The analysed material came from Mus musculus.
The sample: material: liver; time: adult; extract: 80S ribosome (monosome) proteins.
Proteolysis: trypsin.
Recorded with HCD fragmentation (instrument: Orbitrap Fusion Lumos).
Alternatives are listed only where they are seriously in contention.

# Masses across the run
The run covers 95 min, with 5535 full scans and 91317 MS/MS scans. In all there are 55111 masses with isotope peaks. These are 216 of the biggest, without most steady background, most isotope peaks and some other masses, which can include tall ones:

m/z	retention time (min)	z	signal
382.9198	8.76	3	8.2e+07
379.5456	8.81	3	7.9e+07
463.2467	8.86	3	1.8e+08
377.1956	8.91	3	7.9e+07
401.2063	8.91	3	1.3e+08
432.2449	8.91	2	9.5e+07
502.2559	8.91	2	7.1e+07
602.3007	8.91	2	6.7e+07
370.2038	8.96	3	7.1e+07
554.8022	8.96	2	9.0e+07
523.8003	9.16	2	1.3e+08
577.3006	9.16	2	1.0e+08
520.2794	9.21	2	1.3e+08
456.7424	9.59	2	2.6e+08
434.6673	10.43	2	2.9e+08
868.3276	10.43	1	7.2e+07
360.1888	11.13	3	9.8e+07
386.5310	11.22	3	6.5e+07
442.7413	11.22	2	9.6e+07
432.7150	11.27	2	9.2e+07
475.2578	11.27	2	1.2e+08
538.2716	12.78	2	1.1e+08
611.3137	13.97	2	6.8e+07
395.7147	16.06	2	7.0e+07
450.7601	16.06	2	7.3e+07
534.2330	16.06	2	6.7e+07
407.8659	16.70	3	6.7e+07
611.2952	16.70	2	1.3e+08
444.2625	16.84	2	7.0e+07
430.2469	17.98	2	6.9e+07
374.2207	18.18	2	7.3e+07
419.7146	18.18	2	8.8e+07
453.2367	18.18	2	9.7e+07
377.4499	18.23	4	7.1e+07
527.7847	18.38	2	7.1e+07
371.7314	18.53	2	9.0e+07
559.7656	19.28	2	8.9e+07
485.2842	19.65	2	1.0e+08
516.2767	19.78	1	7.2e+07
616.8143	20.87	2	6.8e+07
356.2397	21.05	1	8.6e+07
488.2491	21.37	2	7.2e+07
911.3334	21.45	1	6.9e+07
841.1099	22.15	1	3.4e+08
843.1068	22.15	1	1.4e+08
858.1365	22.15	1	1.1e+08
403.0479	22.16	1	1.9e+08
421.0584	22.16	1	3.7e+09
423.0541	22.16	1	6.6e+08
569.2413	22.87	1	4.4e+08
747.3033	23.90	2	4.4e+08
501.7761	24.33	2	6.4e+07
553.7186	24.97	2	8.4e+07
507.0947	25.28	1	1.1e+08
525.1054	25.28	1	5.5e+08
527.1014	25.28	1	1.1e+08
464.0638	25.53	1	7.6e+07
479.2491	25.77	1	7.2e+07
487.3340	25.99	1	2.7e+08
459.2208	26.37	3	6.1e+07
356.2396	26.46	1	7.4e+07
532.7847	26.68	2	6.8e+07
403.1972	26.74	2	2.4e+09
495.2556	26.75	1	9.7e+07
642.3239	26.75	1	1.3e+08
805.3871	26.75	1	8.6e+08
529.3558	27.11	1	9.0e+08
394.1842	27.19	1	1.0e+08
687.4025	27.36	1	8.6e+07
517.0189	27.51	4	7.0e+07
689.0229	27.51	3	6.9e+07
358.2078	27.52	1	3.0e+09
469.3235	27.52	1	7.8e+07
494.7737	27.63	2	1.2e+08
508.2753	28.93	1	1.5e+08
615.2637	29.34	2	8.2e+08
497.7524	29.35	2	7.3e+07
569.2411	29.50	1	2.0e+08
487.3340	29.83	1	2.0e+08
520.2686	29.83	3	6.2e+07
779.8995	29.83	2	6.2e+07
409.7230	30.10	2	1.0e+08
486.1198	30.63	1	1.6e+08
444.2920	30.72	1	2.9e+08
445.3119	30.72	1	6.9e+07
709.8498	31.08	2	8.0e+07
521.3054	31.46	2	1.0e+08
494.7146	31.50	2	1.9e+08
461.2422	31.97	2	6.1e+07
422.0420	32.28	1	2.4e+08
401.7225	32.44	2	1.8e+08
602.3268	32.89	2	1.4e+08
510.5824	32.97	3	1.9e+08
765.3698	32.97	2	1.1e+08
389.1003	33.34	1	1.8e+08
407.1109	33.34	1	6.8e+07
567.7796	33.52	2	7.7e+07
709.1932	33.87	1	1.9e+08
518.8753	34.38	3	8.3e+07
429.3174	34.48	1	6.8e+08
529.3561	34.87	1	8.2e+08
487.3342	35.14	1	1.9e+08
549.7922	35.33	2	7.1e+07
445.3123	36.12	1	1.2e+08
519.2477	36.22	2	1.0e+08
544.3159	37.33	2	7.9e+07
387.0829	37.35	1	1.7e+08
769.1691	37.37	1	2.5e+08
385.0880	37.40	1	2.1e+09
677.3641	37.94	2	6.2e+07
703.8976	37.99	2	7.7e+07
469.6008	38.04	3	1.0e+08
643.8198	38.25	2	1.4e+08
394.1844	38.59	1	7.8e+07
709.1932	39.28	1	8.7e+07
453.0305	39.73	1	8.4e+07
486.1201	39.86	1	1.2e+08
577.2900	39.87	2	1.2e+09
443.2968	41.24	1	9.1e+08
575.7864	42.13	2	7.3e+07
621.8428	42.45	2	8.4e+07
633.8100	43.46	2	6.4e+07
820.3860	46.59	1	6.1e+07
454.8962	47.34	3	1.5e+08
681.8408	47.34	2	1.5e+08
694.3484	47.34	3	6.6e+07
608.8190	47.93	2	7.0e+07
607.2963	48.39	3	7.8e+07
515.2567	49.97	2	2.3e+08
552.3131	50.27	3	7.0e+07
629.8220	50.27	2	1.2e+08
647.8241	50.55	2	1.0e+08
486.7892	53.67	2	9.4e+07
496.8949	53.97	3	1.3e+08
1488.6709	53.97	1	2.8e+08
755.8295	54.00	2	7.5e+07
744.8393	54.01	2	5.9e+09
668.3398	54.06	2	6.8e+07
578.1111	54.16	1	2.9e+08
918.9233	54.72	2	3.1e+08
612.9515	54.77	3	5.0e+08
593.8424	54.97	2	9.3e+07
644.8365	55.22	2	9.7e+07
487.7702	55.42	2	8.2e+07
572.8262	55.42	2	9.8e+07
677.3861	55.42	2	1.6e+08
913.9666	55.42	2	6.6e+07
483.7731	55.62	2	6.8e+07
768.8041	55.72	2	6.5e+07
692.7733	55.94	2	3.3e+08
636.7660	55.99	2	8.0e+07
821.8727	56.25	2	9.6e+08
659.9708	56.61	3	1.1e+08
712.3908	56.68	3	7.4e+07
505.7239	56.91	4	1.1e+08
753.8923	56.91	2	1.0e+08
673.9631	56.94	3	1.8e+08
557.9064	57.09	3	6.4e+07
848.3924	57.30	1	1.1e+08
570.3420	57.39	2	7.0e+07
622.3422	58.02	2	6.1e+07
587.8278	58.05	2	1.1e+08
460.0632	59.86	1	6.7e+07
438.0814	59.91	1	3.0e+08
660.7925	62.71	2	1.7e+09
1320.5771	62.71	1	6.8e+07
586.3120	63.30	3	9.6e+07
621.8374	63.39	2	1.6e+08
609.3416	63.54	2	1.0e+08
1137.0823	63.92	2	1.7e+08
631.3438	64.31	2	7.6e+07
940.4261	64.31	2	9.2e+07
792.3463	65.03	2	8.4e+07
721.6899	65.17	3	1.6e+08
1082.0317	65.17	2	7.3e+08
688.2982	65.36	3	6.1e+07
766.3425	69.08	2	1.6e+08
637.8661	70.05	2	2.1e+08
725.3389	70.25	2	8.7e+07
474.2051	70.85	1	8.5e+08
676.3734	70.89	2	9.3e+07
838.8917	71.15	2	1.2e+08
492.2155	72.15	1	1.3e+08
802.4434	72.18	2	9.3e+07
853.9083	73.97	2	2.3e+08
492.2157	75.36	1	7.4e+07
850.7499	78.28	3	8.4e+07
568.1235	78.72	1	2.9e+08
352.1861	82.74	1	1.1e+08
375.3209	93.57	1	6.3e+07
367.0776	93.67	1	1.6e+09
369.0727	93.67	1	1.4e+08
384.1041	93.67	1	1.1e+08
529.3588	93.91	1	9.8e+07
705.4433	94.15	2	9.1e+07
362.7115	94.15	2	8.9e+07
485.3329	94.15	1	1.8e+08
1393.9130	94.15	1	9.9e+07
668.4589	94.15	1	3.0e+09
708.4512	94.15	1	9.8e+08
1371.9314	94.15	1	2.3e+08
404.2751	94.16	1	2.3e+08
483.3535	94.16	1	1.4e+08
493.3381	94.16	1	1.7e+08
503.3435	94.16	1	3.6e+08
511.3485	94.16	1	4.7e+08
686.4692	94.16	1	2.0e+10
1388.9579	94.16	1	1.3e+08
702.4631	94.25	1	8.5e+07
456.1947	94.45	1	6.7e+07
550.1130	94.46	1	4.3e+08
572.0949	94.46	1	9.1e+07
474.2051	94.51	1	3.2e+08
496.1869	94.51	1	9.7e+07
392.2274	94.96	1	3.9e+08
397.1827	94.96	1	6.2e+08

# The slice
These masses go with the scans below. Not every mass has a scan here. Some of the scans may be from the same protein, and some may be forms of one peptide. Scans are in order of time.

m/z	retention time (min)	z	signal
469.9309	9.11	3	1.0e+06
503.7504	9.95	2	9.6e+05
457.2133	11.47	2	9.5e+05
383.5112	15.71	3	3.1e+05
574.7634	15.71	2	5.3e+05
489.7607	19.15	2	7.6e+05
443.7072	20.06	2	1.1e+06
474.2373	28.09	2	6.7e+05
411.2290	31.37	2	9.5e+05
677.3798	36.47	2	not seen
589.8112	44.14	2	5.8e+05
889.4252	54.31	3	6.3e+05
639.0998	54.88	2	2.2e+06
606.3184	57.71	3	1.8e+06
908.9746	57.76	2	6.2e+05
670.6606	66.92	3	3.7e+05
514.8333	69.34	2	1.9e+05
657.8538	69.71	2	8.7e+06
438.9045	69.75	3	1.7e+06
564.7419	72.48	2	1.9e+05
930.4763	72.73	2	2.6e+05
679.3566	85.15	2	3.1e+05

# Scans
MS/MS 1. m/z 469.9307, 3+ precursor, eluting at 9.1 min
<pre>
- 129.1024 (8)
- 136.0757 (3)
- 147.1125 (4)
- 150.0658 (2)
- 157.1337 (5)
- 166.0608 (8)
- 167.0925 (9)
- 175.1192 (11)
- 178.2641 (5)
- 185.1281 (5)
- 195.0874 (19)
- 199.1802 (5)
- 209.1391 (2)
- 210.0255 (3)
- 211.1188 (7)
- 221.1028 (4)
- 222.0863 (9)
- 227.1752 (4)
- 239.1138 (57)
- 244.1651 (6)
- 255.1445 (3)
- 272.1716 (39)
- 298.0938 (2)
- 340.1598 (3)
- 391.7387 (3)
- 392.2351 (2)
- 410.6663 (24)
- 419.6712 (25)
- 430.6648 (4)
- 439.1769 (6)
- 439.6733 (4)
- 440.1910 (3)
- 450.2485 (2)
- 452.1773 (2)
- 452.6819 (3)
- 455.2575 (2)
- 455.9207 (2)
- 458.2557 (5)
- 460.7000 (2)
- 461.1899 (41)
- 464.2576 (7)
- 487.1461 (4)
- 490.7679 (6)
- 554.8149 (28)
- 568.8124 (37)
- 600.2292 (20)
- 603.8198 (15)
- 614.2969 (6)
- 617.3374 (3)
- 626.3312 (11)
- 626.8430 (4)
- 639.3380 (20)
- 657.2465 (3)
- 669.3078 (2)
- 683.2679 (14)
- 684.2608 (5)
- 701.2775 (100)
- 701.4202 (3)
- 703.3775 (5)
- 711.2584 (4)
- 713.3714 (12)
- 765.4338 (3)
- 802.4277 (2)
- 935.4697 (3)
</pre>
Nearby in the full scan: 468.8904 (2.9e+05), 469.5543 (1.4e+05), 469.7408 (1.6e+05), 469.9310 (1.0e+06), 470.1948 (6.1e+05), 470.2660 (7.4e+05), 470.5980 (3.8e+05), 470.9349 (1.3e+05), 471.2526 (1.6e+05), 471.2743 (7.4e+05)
Labelled peaks: 175.1192: y1, 272.1716: y2, 626.3312: y5, 490.7679: y8^2, 185.1281: b2, 391.7387: b7^2, 568.8124: b10^2, 617.3374: b11^2, 255.1445: y2-NH3, 603.8198: y10-NH3^2, 639.3380: y11-NH3^2, 765.4338: b7-NH3, 157.1337: a2, 244.1651: a3, 464.2576: prec-NH3^3
First choice: LASRPTRPQEPR (confidence 90%)
Protein: La-related protein 1 (Larp1, Q6ZQ58)

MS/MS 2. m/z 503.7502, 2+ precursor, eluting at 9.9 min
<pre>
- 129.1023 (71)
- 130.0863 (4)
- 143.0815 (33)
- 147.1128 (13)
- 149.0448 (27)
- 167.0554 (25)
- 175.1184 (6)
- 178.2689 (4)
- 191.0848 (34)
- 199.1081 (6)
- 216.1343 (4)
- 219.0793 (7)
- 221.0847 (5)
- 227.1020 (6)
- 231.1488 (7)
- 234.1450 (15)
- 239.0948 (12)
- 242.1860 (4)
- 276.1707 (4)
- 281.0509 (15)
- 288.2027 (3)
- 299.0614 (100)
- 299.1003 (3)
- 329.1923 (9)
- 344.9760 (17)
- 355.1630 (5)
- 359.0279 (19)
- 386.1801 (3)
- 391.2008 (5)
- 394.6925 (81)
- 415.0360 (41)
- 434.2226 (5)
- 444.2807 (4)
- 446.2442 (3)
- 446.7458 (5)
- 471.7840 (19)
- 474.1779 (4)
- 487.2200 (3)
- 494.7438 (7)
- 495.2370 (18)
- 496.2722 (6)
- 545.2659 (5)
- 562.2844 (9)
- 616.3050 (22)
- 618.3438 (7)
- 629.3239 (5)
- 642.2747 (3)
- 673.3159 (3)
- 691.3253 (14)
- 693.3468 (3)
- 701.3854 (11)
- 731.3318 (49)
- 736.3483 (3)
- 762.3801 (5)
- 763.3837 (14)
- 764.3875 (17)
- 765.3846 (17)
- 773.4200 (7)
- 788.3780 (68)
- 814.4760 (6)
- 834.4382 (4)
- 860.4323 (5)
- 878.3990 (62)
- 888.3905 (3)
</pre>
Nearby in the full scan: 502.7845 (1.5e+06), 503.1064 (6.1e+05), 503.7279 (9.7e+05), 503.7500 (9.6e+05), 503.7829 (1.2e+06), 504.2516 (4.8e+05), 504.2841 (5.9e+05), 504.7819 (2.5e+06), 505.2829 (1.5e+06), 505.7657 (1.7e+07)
Labelled peaks: 175.1184: y1, 329.1923: y3, 616.3050: y6, 731.3318: y7, 878.3990: y8, 276.1707: b2, 391.2008: b3, 494.7438: prec-H2O^2, 495.2370: prec-NH3^2
First choice: KFDGTEGPR (confidence 99%)
Protein: La-related protein 1 (Larp1, Q6ZQ58)
Apparently also in the isolation window: SMPEQTGEK [z=2] - 147.1128: y1, 219.0793: b2, 434.2226: y4, 562.2844: y5, 691.3253: y6, 788.3780: y7

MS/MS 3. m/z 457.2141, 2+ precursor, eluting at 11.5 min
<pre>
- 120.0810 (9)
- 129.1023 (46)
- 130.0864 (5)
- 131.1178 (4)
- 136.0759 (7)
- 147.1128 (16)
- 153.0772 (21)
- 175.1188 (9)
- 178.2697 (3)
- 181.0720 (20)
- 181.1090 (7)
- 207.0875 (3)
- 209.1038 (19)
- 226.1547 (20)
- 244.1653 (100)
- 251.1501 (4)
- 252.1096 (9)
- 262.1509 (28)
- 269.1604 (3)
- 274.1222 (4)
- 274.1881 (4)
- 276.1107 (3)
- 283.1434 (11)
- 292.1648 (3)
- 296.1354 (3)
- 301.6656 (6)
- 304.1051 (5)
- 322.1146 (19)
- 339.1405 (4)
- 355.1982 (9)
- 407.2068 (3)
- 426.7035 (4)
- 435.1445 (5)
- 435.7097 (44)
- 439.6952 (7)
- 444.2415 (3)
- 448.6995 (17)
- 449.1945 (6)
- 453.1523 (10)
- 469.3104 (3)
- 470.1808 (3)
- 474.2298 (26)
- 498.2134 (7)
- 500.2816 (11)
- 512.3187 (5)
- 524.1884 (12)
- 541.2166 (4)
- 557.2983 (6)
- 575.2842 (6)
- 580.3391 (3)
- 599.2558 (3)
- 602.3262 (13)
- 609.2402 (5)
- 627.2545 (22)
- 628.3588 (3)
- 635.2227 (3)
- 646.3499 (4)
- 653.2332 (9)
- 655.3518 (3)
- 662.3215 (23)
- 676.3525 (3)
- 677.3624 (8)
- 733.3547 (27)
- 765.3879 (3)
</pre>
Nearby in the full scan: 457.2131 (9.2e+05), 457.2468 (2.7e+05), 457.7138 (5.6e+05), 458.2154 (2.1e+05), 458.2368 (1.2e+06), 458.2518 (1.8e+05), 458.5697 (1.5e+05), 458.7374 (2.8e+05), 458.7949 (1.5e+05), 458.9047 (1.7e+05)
Labelled peaks: 147.1128: y1, 244.1653: y2, 444.2415: y4, 575.2842: y5, 662.3215: y6, 733.3547: y7, 181.0720: b1, 252.1096: b2, 339.1405: b3, 470.1808: b4, 541.2166: b5, 129.1023: y1-H2O, 130.0864: y1-NH3, 226.1547: y2-H2O, 355.1982: y3-H2O, 153.0772: a1, 448.6995: prec-NH3^2
First choice: [Carbamyl]-HASMAEPK (confidence 90%)
Protein: Beta-2-microglobulin (B2m, P01887)

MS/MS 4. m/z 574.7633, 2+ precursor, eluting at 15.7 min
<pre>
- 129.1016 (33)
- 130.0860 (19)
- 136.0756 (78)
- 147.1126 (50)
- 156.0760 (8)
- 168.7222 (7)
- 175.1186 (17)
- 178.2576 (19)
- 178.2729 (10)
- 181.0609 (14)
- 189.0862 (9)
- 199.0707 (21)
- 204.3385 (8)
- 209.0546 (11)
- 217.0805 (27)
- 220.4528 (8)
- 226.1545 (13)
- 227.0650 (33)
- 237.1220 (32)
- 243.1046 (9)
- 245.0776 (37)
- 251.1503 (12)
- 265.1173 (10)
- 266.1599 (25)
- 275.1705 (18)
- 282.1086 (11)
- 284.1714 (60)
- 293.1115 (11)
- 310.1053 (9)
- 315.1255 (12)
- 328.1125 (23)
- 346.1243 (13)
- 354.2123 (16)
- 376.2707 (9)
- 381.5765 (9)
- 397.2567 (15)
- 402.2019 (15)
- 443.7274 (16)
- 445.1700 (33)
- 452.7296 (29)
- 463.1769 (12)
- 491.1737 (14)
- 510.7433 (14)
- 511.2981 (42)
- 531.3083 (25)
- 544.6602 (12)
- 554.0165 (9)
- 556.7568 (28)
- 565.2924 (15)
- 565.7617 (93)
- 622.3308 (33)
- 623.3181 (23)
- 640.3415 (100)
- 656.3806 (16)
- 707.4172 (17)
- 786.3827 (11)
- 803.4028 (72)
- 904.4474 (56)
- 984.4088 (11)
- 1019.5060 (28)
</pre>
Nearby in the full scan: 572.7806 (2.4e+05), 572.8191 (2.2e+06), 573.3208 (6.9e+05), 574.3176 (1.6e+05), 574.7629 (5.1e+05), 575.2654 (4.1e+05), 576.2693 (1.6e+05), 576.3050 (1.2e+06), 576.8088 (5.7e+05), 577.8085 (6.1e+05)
Labelled peaks: 147.1126: y1, 284.1714: y2, 397.2567: y3, 511.2981: y4, 640.3415: y5, 803.4028: y6, 402.2019: y6^2, 904.4474: y7, 452.7296: y7^2, 245.0776: b2, 346.1243: b3, 129.1016: y1-H2O, 130.0860: y1-NH3, 266.1599: y2-H2O, 622.3308: y5-H2O, 623.3181: y5-NH3, 786.3827: y6-NH3, 443.7274: y7-H2O^2, 227.0650: b2-H2O, 328.1125: b3-H2O, 491.1737: b4-H2O, 984.4088: b8-H2O, 217.0805: a2, 565.7617: prec-H2O^2, 237.1220: internal TY-CO, 251.1503: internal LH, 265.1173: internal TY, 293.1115: internal YE, 136.0756: Imm-Y
First choice: EDTYENLHK (confidence 99%)
Protein: Transferrin receptor protein 2 (Tfr2, Q9JKX3)

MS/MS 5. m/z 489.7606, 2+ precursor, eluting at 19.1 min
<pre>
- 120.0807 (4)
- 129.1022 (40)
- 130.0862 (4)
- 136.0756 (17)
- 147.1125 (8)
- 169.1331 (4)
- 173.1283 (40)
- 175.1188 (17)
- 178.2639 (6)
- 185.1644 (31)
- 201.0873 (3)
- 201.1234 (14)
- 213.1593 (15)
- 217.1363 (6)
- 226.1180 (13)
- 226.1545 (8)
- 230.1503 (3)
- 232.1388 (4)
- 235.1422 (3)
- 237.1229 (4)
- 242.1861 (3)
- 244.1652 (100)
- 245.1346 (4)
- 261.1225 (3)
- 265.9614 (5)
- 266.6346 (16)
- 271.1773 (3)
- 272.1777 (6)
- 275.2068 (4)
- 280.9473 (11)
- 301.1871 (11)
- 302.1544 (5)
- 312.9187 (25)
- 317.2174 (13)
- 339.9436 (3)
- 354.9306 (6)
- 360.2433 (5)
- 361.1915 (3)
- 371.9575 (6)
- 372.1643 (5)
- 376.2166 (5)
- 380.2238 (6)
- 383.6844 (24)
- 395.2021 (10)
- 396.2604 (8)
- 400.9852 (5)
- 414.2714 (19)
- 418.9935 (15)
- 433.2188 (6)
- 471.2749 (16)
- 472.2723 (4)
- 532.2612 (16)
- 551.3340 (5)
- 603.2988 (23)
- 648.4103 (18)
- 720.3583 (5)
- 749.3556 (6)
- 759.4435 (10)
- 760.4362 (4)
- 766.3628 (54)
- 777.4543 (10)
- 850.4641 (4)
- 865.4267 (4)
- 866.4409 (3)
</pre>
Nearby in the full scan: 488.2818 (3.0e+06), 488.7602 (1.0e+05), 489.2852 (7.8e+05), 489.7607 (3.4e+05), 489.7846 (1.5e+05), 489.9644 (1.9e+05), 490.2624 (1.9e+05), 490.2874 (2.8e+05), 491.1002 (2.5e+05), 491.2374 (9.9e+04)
Labelled peaks: 175.1188: y1, 232.1388: y2, 395.2021: y3, 532.2612: y4, 266.6346: y4^2, 603.2988: y5, 302.1544: y5^2, 766.3628: y6, 383.6844: y6^2, 865.4267: y7, 433.2188: y7^2, 213.1593: b2, 185.1644: a2, 372.1643: internal YAH, 136.0756: Imm-Y
First choice: LVYAHYGR (confidence 99%)
Protein: Transferrin receptor protein 2 (Tfr2, Q9JKX3)

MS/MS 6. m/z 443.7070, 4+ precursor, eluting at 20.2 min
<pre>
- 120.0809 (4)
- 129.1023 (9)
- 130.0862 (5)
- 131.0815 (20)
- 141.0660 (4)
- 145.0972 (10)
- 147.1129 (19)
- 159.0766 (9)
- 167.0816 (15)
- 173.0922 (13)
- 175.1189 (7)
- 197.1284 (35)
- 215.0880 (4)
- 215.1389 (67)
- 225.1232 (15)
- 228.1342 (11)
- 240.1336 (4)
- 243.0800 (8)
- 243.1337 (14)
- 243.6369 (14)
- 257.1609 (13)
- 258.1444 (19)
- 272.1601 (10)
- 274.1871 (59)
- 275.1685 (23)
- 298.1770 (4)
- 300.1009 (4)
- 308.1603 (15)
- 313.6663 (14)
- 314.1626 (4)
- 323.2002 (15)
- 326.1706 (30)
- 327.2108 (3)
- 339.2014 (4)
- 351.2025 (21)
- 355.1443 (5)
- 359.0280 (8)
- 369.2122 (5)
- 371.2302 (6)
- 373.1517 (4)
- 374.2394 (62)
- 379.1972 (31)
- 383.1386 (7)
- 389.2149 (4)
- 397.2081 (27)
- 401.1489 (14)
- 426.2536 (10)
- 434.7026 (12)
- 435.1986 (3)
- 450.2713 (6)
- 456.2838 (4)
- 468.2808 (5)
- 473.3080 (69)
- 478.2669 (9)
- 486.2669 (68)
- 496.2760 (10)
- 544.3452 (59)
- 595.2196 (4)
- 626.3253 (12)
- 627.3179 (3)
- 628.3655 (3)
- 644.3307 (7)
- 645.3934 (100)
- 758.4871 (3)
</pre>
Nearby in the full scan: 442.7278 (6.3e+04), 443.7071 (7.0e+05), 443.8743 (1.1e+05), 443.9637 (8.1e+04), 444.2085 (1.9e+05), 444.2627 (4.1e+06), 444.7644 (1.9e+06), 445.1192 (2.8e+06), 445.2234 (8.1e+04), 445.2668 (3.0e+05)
Labelled peaks: no ion series assigned
First choice: unidentified

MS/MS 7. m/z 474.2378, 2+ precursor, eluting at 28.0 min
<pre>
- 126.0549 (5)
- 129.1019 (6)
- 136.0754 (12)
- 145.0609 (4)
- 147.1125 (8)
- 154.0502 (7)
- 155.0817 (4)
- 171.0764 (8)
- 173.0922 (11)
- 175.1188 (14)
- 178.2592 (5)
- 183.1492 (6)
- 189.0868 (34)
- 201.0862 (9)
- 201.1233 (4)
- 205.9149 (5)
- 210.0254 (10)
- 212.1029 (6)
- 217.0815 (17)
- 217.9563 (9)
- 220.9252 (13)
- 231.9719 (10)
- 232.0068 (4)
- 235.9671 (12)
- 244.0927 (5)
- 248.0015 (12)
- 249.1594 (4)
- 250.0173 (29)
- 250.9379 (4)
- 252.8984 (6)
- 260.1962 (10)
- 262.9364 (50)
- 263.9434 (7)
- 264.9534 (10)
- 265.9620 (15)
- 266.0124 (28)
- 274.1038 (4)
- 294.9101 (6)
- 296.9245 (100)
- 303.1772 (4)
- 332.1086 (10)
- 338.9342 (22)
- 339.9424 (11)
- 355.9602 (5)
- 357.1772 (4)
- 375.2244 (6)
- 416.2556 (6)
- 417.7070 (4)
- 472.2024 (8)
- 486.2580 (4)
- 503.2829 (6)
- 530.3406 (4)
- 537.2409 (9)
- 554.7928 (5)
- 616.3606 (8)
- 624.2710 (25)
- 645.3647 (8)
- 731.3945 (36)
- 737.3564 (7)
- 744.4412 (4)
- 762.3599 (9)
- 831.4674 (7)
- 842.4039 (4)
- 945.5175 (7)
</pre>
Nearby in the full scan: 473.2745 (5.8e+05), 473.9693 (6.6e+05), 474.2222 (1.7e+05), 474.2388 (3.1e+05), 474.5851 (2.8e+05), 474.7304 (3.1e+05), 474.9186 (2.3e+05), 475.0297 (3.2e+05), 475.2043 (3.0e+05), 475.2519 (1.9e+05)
Labelled peaks: 147.1125: y1, 260.1962: y2, 375.2244: y3, 503.2829: y4, 616.3606: y5, 731.3945: y6, 217.0815: b2, 332.1086: b3, 129.1019: y1-H2O, 486.2580: y4-NH3, 189.0868: a2
First choice: SEDLQDLK (confidence 99%)
Protein: Transferrin receptor protein 2 (Tfr2, Q9JKX3)

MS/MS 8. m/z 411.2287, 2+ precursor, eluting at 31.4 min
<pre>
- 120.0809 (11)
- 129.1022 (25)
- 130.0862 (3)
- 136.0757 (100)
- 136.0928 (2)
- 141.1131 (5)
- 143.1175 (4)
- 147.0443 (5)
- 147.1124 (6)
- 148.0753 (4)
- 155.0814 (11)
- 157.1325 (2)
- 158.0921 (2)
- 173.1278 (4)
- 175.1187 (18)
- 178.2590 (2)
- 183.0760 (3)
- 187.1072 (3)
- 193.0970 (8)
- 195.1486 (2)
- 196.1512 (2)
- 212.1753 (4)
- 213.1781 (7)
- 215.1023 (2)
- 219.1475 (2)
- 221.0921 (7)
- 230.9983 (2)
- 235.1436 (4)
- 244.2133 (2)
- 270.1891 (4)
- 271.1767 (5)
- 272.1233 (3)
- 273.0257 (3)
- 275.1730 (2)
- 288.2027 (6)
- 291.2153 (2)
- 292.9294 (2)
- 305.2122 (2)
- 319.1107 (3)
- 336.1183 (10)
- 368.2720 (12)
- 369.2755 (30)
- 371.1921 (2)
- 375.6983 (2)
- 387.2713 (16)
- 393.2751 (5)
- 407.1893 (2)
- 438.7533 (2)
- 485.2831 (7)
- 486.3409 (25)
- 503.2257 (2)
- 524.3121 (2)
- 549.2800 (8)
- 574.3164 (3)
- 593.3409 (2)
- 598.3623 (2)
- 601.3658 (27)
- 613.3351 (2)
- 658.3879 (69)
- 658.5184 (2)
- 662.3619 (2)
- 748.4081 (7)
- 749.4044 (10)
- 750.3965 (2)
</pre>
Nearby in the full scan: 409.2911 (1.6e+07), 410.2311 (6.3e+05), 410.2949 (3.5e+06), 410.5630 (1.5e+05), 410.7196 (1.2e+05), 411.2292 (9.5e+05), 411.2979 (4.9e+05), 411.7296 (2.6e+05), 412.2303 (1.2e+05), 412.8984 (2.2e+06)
Labelled peaks: 175.1187: y1, 288.2027: y2, 387.2713: y3, 486.3409: y4, 601.3658: y5, 658.3879: y6, 221.0921: b2, 336.1183: b3, 158.0921: y1-NH3, 271.1767: y2-NH3, 193.0970: a2, 187.1072: internal DV-CO, 215.1023: internal DV, 272.1233: internal GDV, 371.1921: internal GDVV, 136.0757: Imm-Y
First choice: YGDVVLR (confidence 99%)
Protein: Transferrin receptor protein 2 (Tfr2, Q9JKX3)

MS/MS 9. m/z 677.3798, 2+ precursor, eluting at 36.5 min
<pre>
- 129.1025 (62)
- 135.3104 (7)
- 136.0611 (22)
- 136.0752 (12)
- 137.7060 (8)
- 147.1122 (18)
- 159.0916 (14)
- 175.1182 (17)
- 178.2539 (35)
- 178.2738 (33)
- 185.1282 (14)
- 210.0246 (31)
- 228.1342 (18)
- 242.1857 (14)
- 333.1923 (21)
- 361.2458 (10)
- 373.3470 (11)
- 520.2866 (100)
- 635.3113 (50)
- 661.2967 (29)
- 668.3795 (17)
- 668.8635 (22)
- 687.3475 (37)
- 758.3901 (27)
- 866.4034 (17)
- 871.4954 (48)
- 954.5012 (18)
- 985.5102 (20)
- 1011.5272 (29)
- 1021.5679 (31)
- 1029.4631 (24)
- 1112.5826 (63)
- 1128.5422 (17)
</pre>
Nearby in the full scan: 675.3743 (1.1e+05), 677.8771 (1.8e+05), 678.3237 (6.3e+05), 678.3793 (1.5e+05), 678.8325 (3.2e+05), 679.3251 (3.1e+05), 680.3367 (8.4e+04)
Labelled peaks: 147.1122: y1, 333.1923: y2, 687.3475: y5, 758.3901: y6, 954.5012: y8, 1011.5272: y9, 1112.5826: y10, 242.1857: b2, 1021.5679: b10, 129.1025: y1-H2O, 668.3795: prec-H2O^2, 668.8635: prec-NH3^2, 159.0916: Imm-W
First choice: KLTGPVAPQEWK (confidence 99%)
Protein: Transferrin receptor protein 2 (Tfr2, Q9JKX3)

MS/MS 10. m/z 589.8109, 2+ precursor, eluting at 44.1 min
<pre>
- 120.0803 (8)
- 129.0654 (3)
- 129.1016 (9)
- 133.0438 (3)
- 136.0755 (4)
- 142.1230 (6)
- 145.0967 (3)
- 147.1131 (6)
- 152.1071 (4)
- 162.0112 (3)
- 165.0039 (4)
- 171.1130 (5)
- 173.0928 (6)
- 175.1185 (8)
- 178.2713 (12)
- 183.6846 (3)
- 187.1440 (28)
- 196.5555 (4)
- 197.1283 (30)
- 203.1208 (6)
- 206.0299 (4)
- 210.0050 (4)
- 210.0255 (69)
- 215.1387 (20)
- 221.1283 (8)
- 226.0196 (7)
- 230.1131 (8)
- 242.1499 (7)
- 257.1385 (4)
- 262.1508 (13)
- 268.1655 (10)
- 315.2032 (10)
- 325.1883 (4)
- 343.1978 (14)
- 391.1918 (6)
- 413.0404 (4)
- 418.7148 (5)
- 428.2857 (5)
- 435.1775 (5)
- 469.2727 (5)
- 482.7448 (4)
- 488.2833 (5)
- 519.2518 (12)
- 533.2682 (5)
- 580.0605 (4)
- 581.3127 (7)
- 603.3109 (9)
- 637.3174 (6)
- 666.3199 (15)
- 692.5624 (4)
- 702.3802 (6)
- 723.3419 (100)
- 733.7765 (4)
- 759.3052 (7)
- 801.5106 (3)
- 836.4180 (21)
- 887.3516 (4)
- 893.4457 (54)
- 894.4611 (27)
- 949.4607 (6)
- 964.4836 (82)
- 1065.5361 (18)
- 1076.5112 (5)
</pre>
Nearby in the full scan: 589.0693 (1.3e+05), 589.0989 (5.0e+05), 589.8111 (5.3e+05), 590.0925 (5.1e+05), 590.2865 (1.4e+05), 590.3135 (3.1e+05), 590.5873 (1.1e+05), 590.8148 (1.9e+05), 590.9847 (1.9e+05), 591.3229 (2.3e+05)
Labelled peaks: 175.1185: y1, 262.1508: y2, 391.1918: y3, 519.2518: y4, 666.3199: y5, 723.3419: y6, 836.4180: y7, 418.7148: y7^2, 893.4457: y8, 964.4836: y9, 482.7448: y9^2, 1065.5361: y10, 533.2682: y10^2, 215.1387: b2, 343.1978: b4, 197.1283: b2-H2O, 268.1655: b3-H2O, 325.1883: b4-H2O, 187.1440: a2, 315.2032: a4, 129.0654: internal AG, 145.0967: internal TA-CO, 171.1130: internal GL, 173.0928: internal TA, 230.1131: internal TAG, 242.1499: internal AGL, 120.0803: Imm-F
First choice: LTAGLGFQESR (confidence 99%)
Protein: Transferrin receptor protein 2 (Tfr2, Q9JKX3)

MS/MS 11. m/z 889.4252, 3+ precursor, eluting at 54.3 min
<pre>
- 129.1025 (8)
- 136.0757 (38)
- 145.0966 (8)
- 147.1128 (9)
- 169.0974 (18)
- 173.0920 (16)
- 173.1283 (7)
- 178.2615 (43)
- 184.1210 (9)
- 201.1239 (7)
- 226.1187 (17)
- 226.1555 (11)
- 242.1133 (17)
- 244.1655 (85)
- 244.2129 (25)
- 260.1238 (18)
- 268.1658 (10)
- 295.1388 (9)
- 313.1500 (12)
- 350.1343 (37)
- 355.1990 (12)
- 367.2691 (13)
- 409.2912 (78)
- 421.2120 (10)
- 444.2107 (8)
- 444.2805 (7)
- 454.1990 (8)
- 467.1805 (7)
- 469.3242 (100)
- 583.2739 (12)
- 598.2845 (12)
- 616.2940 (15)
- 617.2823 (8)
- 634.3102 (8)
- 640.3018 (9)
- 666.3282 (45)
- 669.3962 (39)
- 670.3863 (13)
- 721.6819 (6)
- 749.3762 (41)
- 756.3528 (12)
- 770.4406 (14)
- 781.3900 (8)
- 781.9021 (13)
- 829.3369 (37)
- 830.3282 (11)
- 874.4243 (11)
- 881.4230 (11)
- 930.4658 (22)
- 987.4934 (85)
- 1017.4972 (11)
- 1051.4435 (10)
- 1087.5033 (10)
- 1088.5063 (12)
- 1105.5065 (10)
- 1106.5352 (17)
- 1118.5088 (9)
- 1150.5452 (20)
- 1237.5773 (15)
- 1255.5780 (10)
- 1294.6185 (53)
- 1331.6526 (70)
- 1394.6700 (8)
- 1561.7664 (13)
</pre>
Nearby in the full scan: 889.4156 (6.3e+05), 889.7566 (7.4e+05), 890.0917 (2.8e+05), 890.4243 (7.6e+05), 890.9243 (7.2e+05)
Labelled peaks: 147.1128: y1, 244.1655: y2, 444.2805: y4, 669.3962: y6, 770.4406: y7, 930.4658: y8, 987.4934: y9, 1150.5452: y10, 1237.5773: y11, 1294.6185: y12, 1561.7664: y15, 781.3900: y15^2, 173.0920: b2, 260.1238: b3, 634.3102: b7, 1105.5065: b12, 129.1025: y1-H2O, 226.1555: y2-H2O, 242.1133: b3-H2O, 355.1990: b4-H2O, 616.2940: b7-H2O, 1087.5033: b12-H2O, 1255.5780: b14-H2O, 145.0966: a2, 268.1658: internal PAV, 295.1388: internal PQS-H2O, 313.1500: internal PQS, 136.0757: Imm-Y, 1088.5063: b12-H2O+i
First choice: TASISSSPSEGTPAVGSYGC[Carbamidomethyl]TPQSLPK (confidence 99%)
Protein: La-related protein 1 (Larp1, Q6ZQ58)

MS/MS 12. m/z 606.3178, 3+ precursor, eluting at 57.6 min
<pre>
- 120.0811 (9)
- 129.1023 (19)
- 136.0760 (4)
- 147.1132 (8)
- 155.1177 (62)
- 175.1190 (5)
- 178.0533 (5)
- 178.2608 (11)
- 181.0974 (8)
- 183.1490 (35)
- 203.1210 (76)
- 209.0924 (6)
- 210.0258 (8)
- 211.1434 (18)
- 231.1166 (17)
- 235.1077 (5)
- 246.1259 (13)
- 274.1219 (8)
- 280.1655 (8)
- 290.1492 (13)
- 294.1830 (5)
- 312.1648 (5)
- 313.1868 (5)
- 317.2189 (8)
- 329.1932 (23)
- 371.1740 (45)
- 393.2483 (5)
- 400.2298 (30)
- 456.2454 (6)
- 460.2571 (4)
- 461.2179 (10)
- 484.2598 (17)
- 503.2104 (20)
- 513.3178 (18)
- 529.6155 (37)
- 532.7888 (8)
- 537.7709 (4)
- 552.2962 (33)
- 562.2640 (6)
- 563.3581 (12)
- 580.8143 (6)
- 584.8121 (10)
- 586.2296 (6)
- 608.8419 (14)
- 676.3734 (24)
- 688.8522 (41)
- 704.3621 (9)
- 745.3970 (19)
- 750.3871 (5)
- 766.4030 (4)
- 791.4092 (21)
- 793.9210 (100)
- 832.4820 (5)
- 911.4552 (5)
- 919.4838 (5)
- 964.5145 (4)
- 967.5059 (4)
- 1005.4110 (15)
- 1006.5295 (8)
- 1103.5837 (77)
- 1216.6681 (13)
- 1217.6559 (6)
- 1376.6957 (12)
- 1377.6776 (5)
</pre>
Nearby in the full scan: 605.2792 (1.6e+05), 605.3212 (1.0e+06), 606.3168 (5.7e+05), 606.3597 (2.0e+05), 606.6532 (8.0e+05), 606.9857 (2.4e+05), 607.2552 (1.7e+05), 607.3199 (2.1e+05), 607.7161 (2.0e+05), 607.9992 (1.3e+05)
Labelled peaks: 175.1190: y1, 329.1932: y3, 400.2298: y4, 513.3178: y5, 676.3734: y6, 791.4092: y7, 460.2571: y8^2, 1006.5295: y9, 1103.5837: y10, 552.2962: y10^2, 1216.6681: y11, 608.8419: y11^2, 1376.6957: y12, 688.8522: y12^2, 745.3970: y13^2, 793.9210: y14^2, 529.6155: y14^3, 231.1166: b2, 312.1648: y3-NH3, 203.1210: a2, 183.1490: internal PI-CO, 211.1434: internal PI, 246.1259: internal IC[Carbamidomethyl]-CO, 274.1219: internal IC[Carbamidomethyl], 313.1868: internal PSK, 371.1740: internal PIC[Carbamidomethyl], 484.2598: internal PIC[Carbamidomethyl]L, 704.3621: internal PSKDYI, 136.0760: Imm-Y
First choice: VMPIC[Carbamidomethyl]LPSKDYIAPGR (confidence 99%)
Protein: Haptoglobin (Hp, Q61646)

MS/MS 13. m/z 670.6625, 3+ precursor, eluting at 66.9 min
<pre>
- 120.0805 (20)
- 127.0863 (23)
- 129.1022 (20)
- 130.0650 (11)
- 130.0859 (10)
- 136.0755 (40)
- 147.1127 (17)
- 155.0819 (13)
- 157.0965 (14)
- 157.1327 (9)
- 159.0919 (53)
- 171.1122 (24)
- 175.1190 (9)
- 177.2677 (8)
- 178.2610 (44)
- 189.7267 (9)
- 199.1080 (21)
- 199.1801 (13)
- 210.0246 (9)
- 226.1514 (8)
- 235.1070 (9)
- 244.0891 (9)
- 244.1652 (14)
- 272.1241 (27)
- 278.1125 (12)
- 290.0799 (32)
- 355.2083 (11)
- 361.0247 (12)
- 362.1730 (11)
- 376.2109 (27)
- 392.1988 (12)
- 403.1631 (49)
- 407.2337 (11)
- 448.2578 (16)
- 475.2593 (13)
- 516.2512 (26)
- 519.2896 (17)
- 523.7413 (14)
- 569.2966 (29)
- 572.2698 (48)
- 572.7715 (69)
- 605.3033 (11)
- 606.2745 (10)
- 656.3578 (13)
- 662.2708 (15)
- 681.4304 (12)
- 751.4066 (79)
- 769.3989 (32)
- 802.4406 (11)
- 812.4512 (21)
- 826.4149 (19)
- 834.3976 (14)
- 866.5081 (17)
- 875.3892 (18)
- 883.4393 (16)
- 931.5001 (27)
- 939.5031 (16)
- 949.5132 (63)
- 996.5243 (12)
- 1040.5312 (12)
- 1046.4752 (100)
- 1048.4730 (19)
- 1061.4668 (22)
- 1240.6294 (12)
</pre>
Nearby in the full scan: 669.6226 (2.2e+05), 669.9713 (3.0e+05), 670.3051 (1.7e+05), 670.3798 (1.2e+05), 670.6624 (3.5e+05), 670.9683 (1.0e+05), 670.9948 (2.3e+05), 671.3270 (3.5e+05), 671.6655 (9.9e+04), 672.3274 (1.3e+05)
Labelled peaks: 147.1127: y1, 355.2083: y3, 751.4066: y7, 376.2109: y7^2, 949.5132: y9, 475.2593: y9^2, 157.0965: b2, 272.1241: b3, 662.2708: b7, 875.3892: b9, 1061.4668: b10, 130.0859: y1-NH3, 931.5001: y9-H2O, 129.1022: a2, 605.3033: internal PGEIAH, 120.0805: Imm-F, 159.0919: Imm-W
First choice: VGDFGDAVNWPTPGEIAHK (confidence 90%)
Protein: La-related protein 1 (Larp1, Q6ZQ58)

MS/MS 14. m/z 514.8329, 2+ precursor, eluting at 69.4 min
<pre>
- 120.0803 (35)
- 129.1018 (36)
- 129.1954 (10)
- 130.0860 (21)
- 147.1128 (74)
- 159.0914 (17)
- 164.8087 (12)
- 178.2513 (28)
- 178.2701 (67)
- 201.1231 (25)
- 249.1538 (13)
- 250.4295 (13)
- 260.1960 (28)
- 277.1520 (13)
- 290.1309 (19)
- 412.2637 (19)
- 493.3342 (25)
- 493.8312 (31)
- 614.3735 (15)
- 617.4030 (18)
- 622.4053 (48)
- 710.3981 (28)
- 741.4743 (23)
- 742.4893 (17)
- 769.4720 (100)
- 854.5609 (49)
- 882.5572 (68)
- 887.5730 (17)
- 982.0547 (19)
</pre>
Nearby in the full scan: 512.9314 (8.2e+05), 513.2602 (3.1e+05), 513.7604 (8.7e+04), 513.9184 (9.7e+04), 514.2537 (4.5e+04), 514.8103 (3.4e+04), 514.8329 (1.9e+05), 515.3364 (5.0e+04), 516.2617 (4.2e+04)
Labelled peaks: 147.1128: y1, 260.1960: y2, 617.4030: y5, 412.2637: b3, 622.4053: b5, 769.4720: b6, 882.5572: b7, 129.1018: y1-H2O, 130.0860: y1-NH3, 741.4743: a6, 854.5609: a7, 120.0803: Imm-F
First choice: [Carbamyl]-VIRPLFLK (confidence 85%) / anything else (confidence 15%)
Protein: Receptor expression-enhancing protein 6 (Reep6, Q9JM62)

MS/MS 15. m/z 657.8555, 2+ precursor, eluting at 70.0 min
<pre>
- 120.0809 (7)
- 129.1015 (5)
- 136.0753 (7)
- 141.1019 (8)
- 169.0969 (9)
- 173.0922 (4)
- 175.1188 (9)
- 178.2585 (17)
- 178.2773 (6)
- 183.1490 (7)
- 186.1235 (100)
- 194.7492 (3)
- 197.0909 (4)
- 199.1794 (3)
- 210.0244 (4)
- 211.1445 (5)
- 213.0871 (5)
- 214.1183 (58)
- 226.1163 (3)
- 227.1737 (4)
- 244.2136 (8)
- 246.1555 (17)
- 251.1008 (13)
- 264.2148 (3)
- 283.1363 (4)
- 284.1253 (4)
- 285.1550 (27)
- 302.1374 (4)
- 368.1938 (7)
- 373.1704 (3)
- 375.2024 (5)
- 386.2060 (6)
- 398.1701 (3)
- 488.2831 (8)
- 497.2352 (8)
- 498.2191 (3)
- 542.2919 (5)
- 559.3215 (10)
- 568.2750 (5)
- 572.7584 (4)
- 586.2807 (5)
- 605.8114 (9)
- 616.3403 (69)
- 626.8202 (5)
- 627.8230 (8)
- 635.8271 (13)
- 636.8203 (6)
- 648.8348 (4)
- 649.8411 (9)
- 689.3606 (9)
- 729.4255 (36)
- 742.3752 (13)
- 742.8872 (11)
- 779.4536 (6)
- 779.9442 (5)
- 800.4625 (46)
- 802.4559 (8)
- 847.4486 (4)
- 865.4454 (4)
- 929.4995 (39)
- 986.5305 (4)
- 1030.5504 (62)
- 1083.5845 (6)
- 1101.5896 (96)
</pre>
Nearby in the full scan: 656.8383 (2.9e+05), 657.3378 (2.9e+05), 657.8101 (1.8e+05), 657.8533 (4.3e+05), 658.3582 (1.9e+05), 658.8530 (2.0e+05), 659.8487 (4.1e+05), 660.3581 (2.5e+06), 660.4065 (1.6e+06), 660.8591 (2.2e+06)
Labelled peaks: 175.1188: y1, 246.1555: y2, 375.2024: y3, 488.2831: y4, 559.3215: y5, 616.3403: y6, 729.4255: y7, 800.4625: y8, 929.4995: y9, 1030.5504: y10, 1101.5896: y11, 214.1183: b2, 285.1550: b3, 386.2060: b4, 586.2807: b6, 542.2919: y5-NH3, 1083.5845: y11-H2O, 197.0909: b2-NH3, 368.1938: b4-H2O, 497.2352: b5-H2O, 498.2191: b5-NH3, 568.2750: b6-H2O, 186.1235: a2, 173.0922: internal AT, 373.1704: internal ATEA
First choice: NVATEALGALEAR (confidence 99%)
Protein: Receptor expression-enhancing protein 6 (Reep6, Q9JM62)

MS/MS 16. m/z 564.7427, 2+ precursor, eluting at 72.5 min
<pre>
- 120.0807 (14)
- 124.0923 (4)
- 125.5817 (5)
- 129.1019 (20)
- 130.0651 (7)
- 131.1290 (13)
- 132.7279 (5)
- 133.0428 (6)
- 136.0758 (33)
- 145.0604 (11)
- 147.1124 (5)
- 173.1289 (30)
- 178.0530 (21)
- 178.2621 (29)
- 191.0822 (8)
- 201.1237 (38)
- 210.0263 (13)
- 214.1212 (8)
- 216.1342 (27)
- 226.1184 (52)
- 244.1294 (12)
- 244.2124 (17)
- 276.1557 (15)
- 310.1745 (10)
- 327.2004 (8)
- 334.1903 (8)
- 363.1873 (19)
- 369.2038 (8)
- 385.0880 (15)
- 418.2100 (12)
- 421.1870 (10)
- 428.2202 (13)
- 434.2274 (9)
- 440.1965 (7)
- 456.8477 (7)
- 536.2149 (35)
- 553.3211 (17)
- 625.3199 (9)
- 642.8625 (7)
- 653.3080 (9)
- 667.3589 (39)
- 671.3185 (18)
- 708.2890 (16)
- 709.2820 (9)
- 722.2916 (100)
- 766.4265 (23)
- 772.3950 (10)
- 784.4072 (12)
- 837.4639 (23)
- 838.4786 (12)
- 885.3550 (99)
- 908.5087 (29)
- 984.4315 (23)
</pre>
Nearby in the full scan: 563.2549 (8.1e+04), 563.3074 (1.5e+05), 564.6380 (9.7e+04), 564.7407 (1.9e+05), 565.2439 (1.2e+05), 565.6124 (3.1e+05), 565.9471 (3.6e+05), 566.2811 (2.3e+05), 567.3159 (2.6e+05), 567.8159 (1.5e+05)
Labelled peaks: 421.1870: y3, 536.2149: y4, 722.2916: y5, 885.3550: y6, 984.4315: y7, 145.0604: b1, 244.1294: b2, 708.2890: b5, 226.1184: b2-H2O, 216.1342: a2, 136.0758: Imm-Y
First choice: [Carbamyl]-TVYWDRDM (confidence 90%)
Protein: Beta-2-microglobulin (B2m, P01887)

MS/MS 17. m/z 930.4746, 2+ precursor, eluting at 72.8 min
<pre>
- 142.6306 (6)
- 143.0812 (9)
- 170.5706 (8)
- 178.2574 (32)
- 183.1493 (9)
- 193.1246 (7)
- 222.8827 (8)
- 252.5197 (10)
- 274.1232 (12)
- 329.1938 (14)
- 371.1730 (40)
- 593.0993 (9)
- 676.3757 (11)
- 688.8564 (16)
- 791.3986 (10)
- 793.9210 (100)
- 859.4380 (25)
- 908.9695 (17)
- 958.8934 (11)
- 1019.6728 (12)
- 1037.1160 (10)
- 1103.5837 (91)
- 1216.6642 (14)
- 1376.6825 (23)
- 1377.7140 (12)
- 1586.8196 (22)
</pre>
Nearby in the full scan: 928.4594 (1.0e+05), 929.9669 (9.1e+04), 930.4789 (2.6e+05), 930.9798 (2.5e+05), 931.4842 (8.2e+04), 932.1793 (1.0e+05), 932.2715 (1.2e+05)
Compared with scan 12, this peptide measures about 43.00 Da heavier. The peaks in common include that scan's y3, y6, y7, y10, y11, y12, y12^2 and y14^2. Shifted by that mass: scan 12's b2 to 274.1232.
Labelled peaks: 329.1938: y3, 676.3757: y6, 791.3986: y7, 1103.5837: y10, 1216.6642: y11, 1376.6825: y12, 688.8564: y12^2, 1586.8196: y14, 793.9210: y14^2, 859.4380: y15^2, 143.0812: b1, 274.1232: b2, 371.1730: b3
First choice: [Carbamyl]-VMPIC[Carbamidomethyl]LPSKDYIAPGR (confidence 90%)
Protein: Haptoglobin (Hp, Q61646)

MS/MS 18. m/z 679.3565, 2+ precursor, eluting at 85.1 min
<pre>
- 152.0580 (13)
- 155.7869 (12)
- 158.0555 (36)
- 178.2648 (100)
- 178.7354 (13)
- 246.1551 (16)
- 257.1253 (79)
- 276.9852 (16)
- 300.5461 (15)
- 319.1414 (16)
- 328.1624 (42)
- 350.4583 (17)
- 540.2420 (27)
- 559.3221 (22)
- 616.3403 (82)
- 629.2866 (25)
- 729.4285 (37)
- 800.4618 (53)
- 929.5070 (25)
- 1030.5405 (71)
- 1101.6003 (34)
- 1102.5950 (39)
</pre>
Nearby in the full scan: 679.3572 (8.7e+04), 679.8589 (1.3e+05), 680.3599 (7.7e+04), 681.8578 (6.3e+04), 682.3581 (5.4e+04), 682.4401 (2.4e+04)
Relative to scan 15, the neutral mass is about 43.00 Da heavier. Shared peaks include that scan's y2, y5, y6, y7, y8, y9, y10 and y11. Shifted by that mass: scan 15's b2 to 257.1253, b3 to 328.1624, b6 to 629.2866.
Labelled peaks: 246.1551: y2, 559.3221: y5, 616.3403: y6, 729.4285: y7, 800.4618: y8, 929.5070: y9, 1030.5405: y10, 1101.6003: y11, 158.0555: b1, 257.1253: b2, 328.1624: b3, 629.2866: b6, 540.2420: b5-H2O, 1102.5950: y11+i
First choice: [Carbamyl]-NVATEALGALEAR (confidence 90%)
Protein: Receptor expression-enhancing protein 6 (Reep6, Q9JM62)

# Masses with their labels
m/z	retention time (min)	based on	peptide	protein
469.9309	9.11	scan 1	LASRPTRPQEPR	Larp1
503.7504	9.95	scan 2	KFDGTEGPR	Larp1
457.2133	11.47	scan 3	[Carbamyl]-HASMAEPK	B2m
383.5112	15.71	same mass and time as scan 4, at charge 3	EDTYENLHK	Tfr2
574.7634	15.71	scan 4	EDTYENLHK	Tfr2
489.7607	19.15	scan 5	LVYAHYGR	Tfr2
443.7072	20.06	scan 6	unknown	-
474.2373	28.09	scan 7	SEDLQDLK	Tfr2
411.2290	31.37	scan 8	YGDVVLR	Tfr2
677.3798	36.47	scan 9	KLTGPVAPQEWK	Tfr2
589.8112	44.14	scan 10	LTAGLGFQESR	Tfr2
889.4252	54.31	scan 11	TASISSSPSEGTPAVGSYGC[Carbamidomethyl]TPQSLPK	Larp1
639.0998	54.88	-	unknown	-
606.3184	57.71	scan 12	VMPIC[Carbamidomethyl]LPSKDYIAPGR	Hp
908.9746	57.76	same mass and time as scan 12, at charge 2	VMPIC[Carbamidomethyl]LPSKDYIAPGR	Hp
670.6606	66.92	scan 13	VGDFGDAVNWPTPGEIAHK	Larp1
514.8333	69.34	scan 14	[Carbamyl]-VIRPLFLK	Reep6
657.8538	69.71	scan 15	NVATEALGALEAR	Reep6
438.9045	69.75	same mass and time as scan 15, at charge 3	NVATEALGALEAR	Reep6
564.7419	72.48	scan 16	[Carbamyl]-TVYWDRDM	B2m
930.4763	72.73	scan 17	[Carbamyl]-VMPIC[Carbamidomethyl]LPSKDYIAPGR	Hp
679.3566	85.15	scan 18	[Carbamyl]-NVATEALGALEAR	Reep6

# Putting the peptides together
- Scans 1, 2, 11 and 13: 4 peptides of La-related protein 1 (Larp1, Q6ZQ58). These scans cover residues 140-158, 241-252, 342-350 and 822-848 of its 1072 residues.
- Scans 3 and 16: 2 peptides of Beta-2-microglobulin (B2m, P01887). These scans cover residues 104-119 of its 119 residues.
- Scans 4, 5, 7, 8, 9 and 10: 6 peptides of Transferrin receptor protein 2 (Tfr2, Q9JKX3). These scans cover residues 240-255, 365-376, 596-604, 641-647 and 758-768 of its 798 residues.
- Scans 14, 15 and 18: 2 peptides of Receptor expression-enhancing protein 6 (Reep6, Q9JM62). These scans cover residues 16-28 and 139-146 of its 201 residues.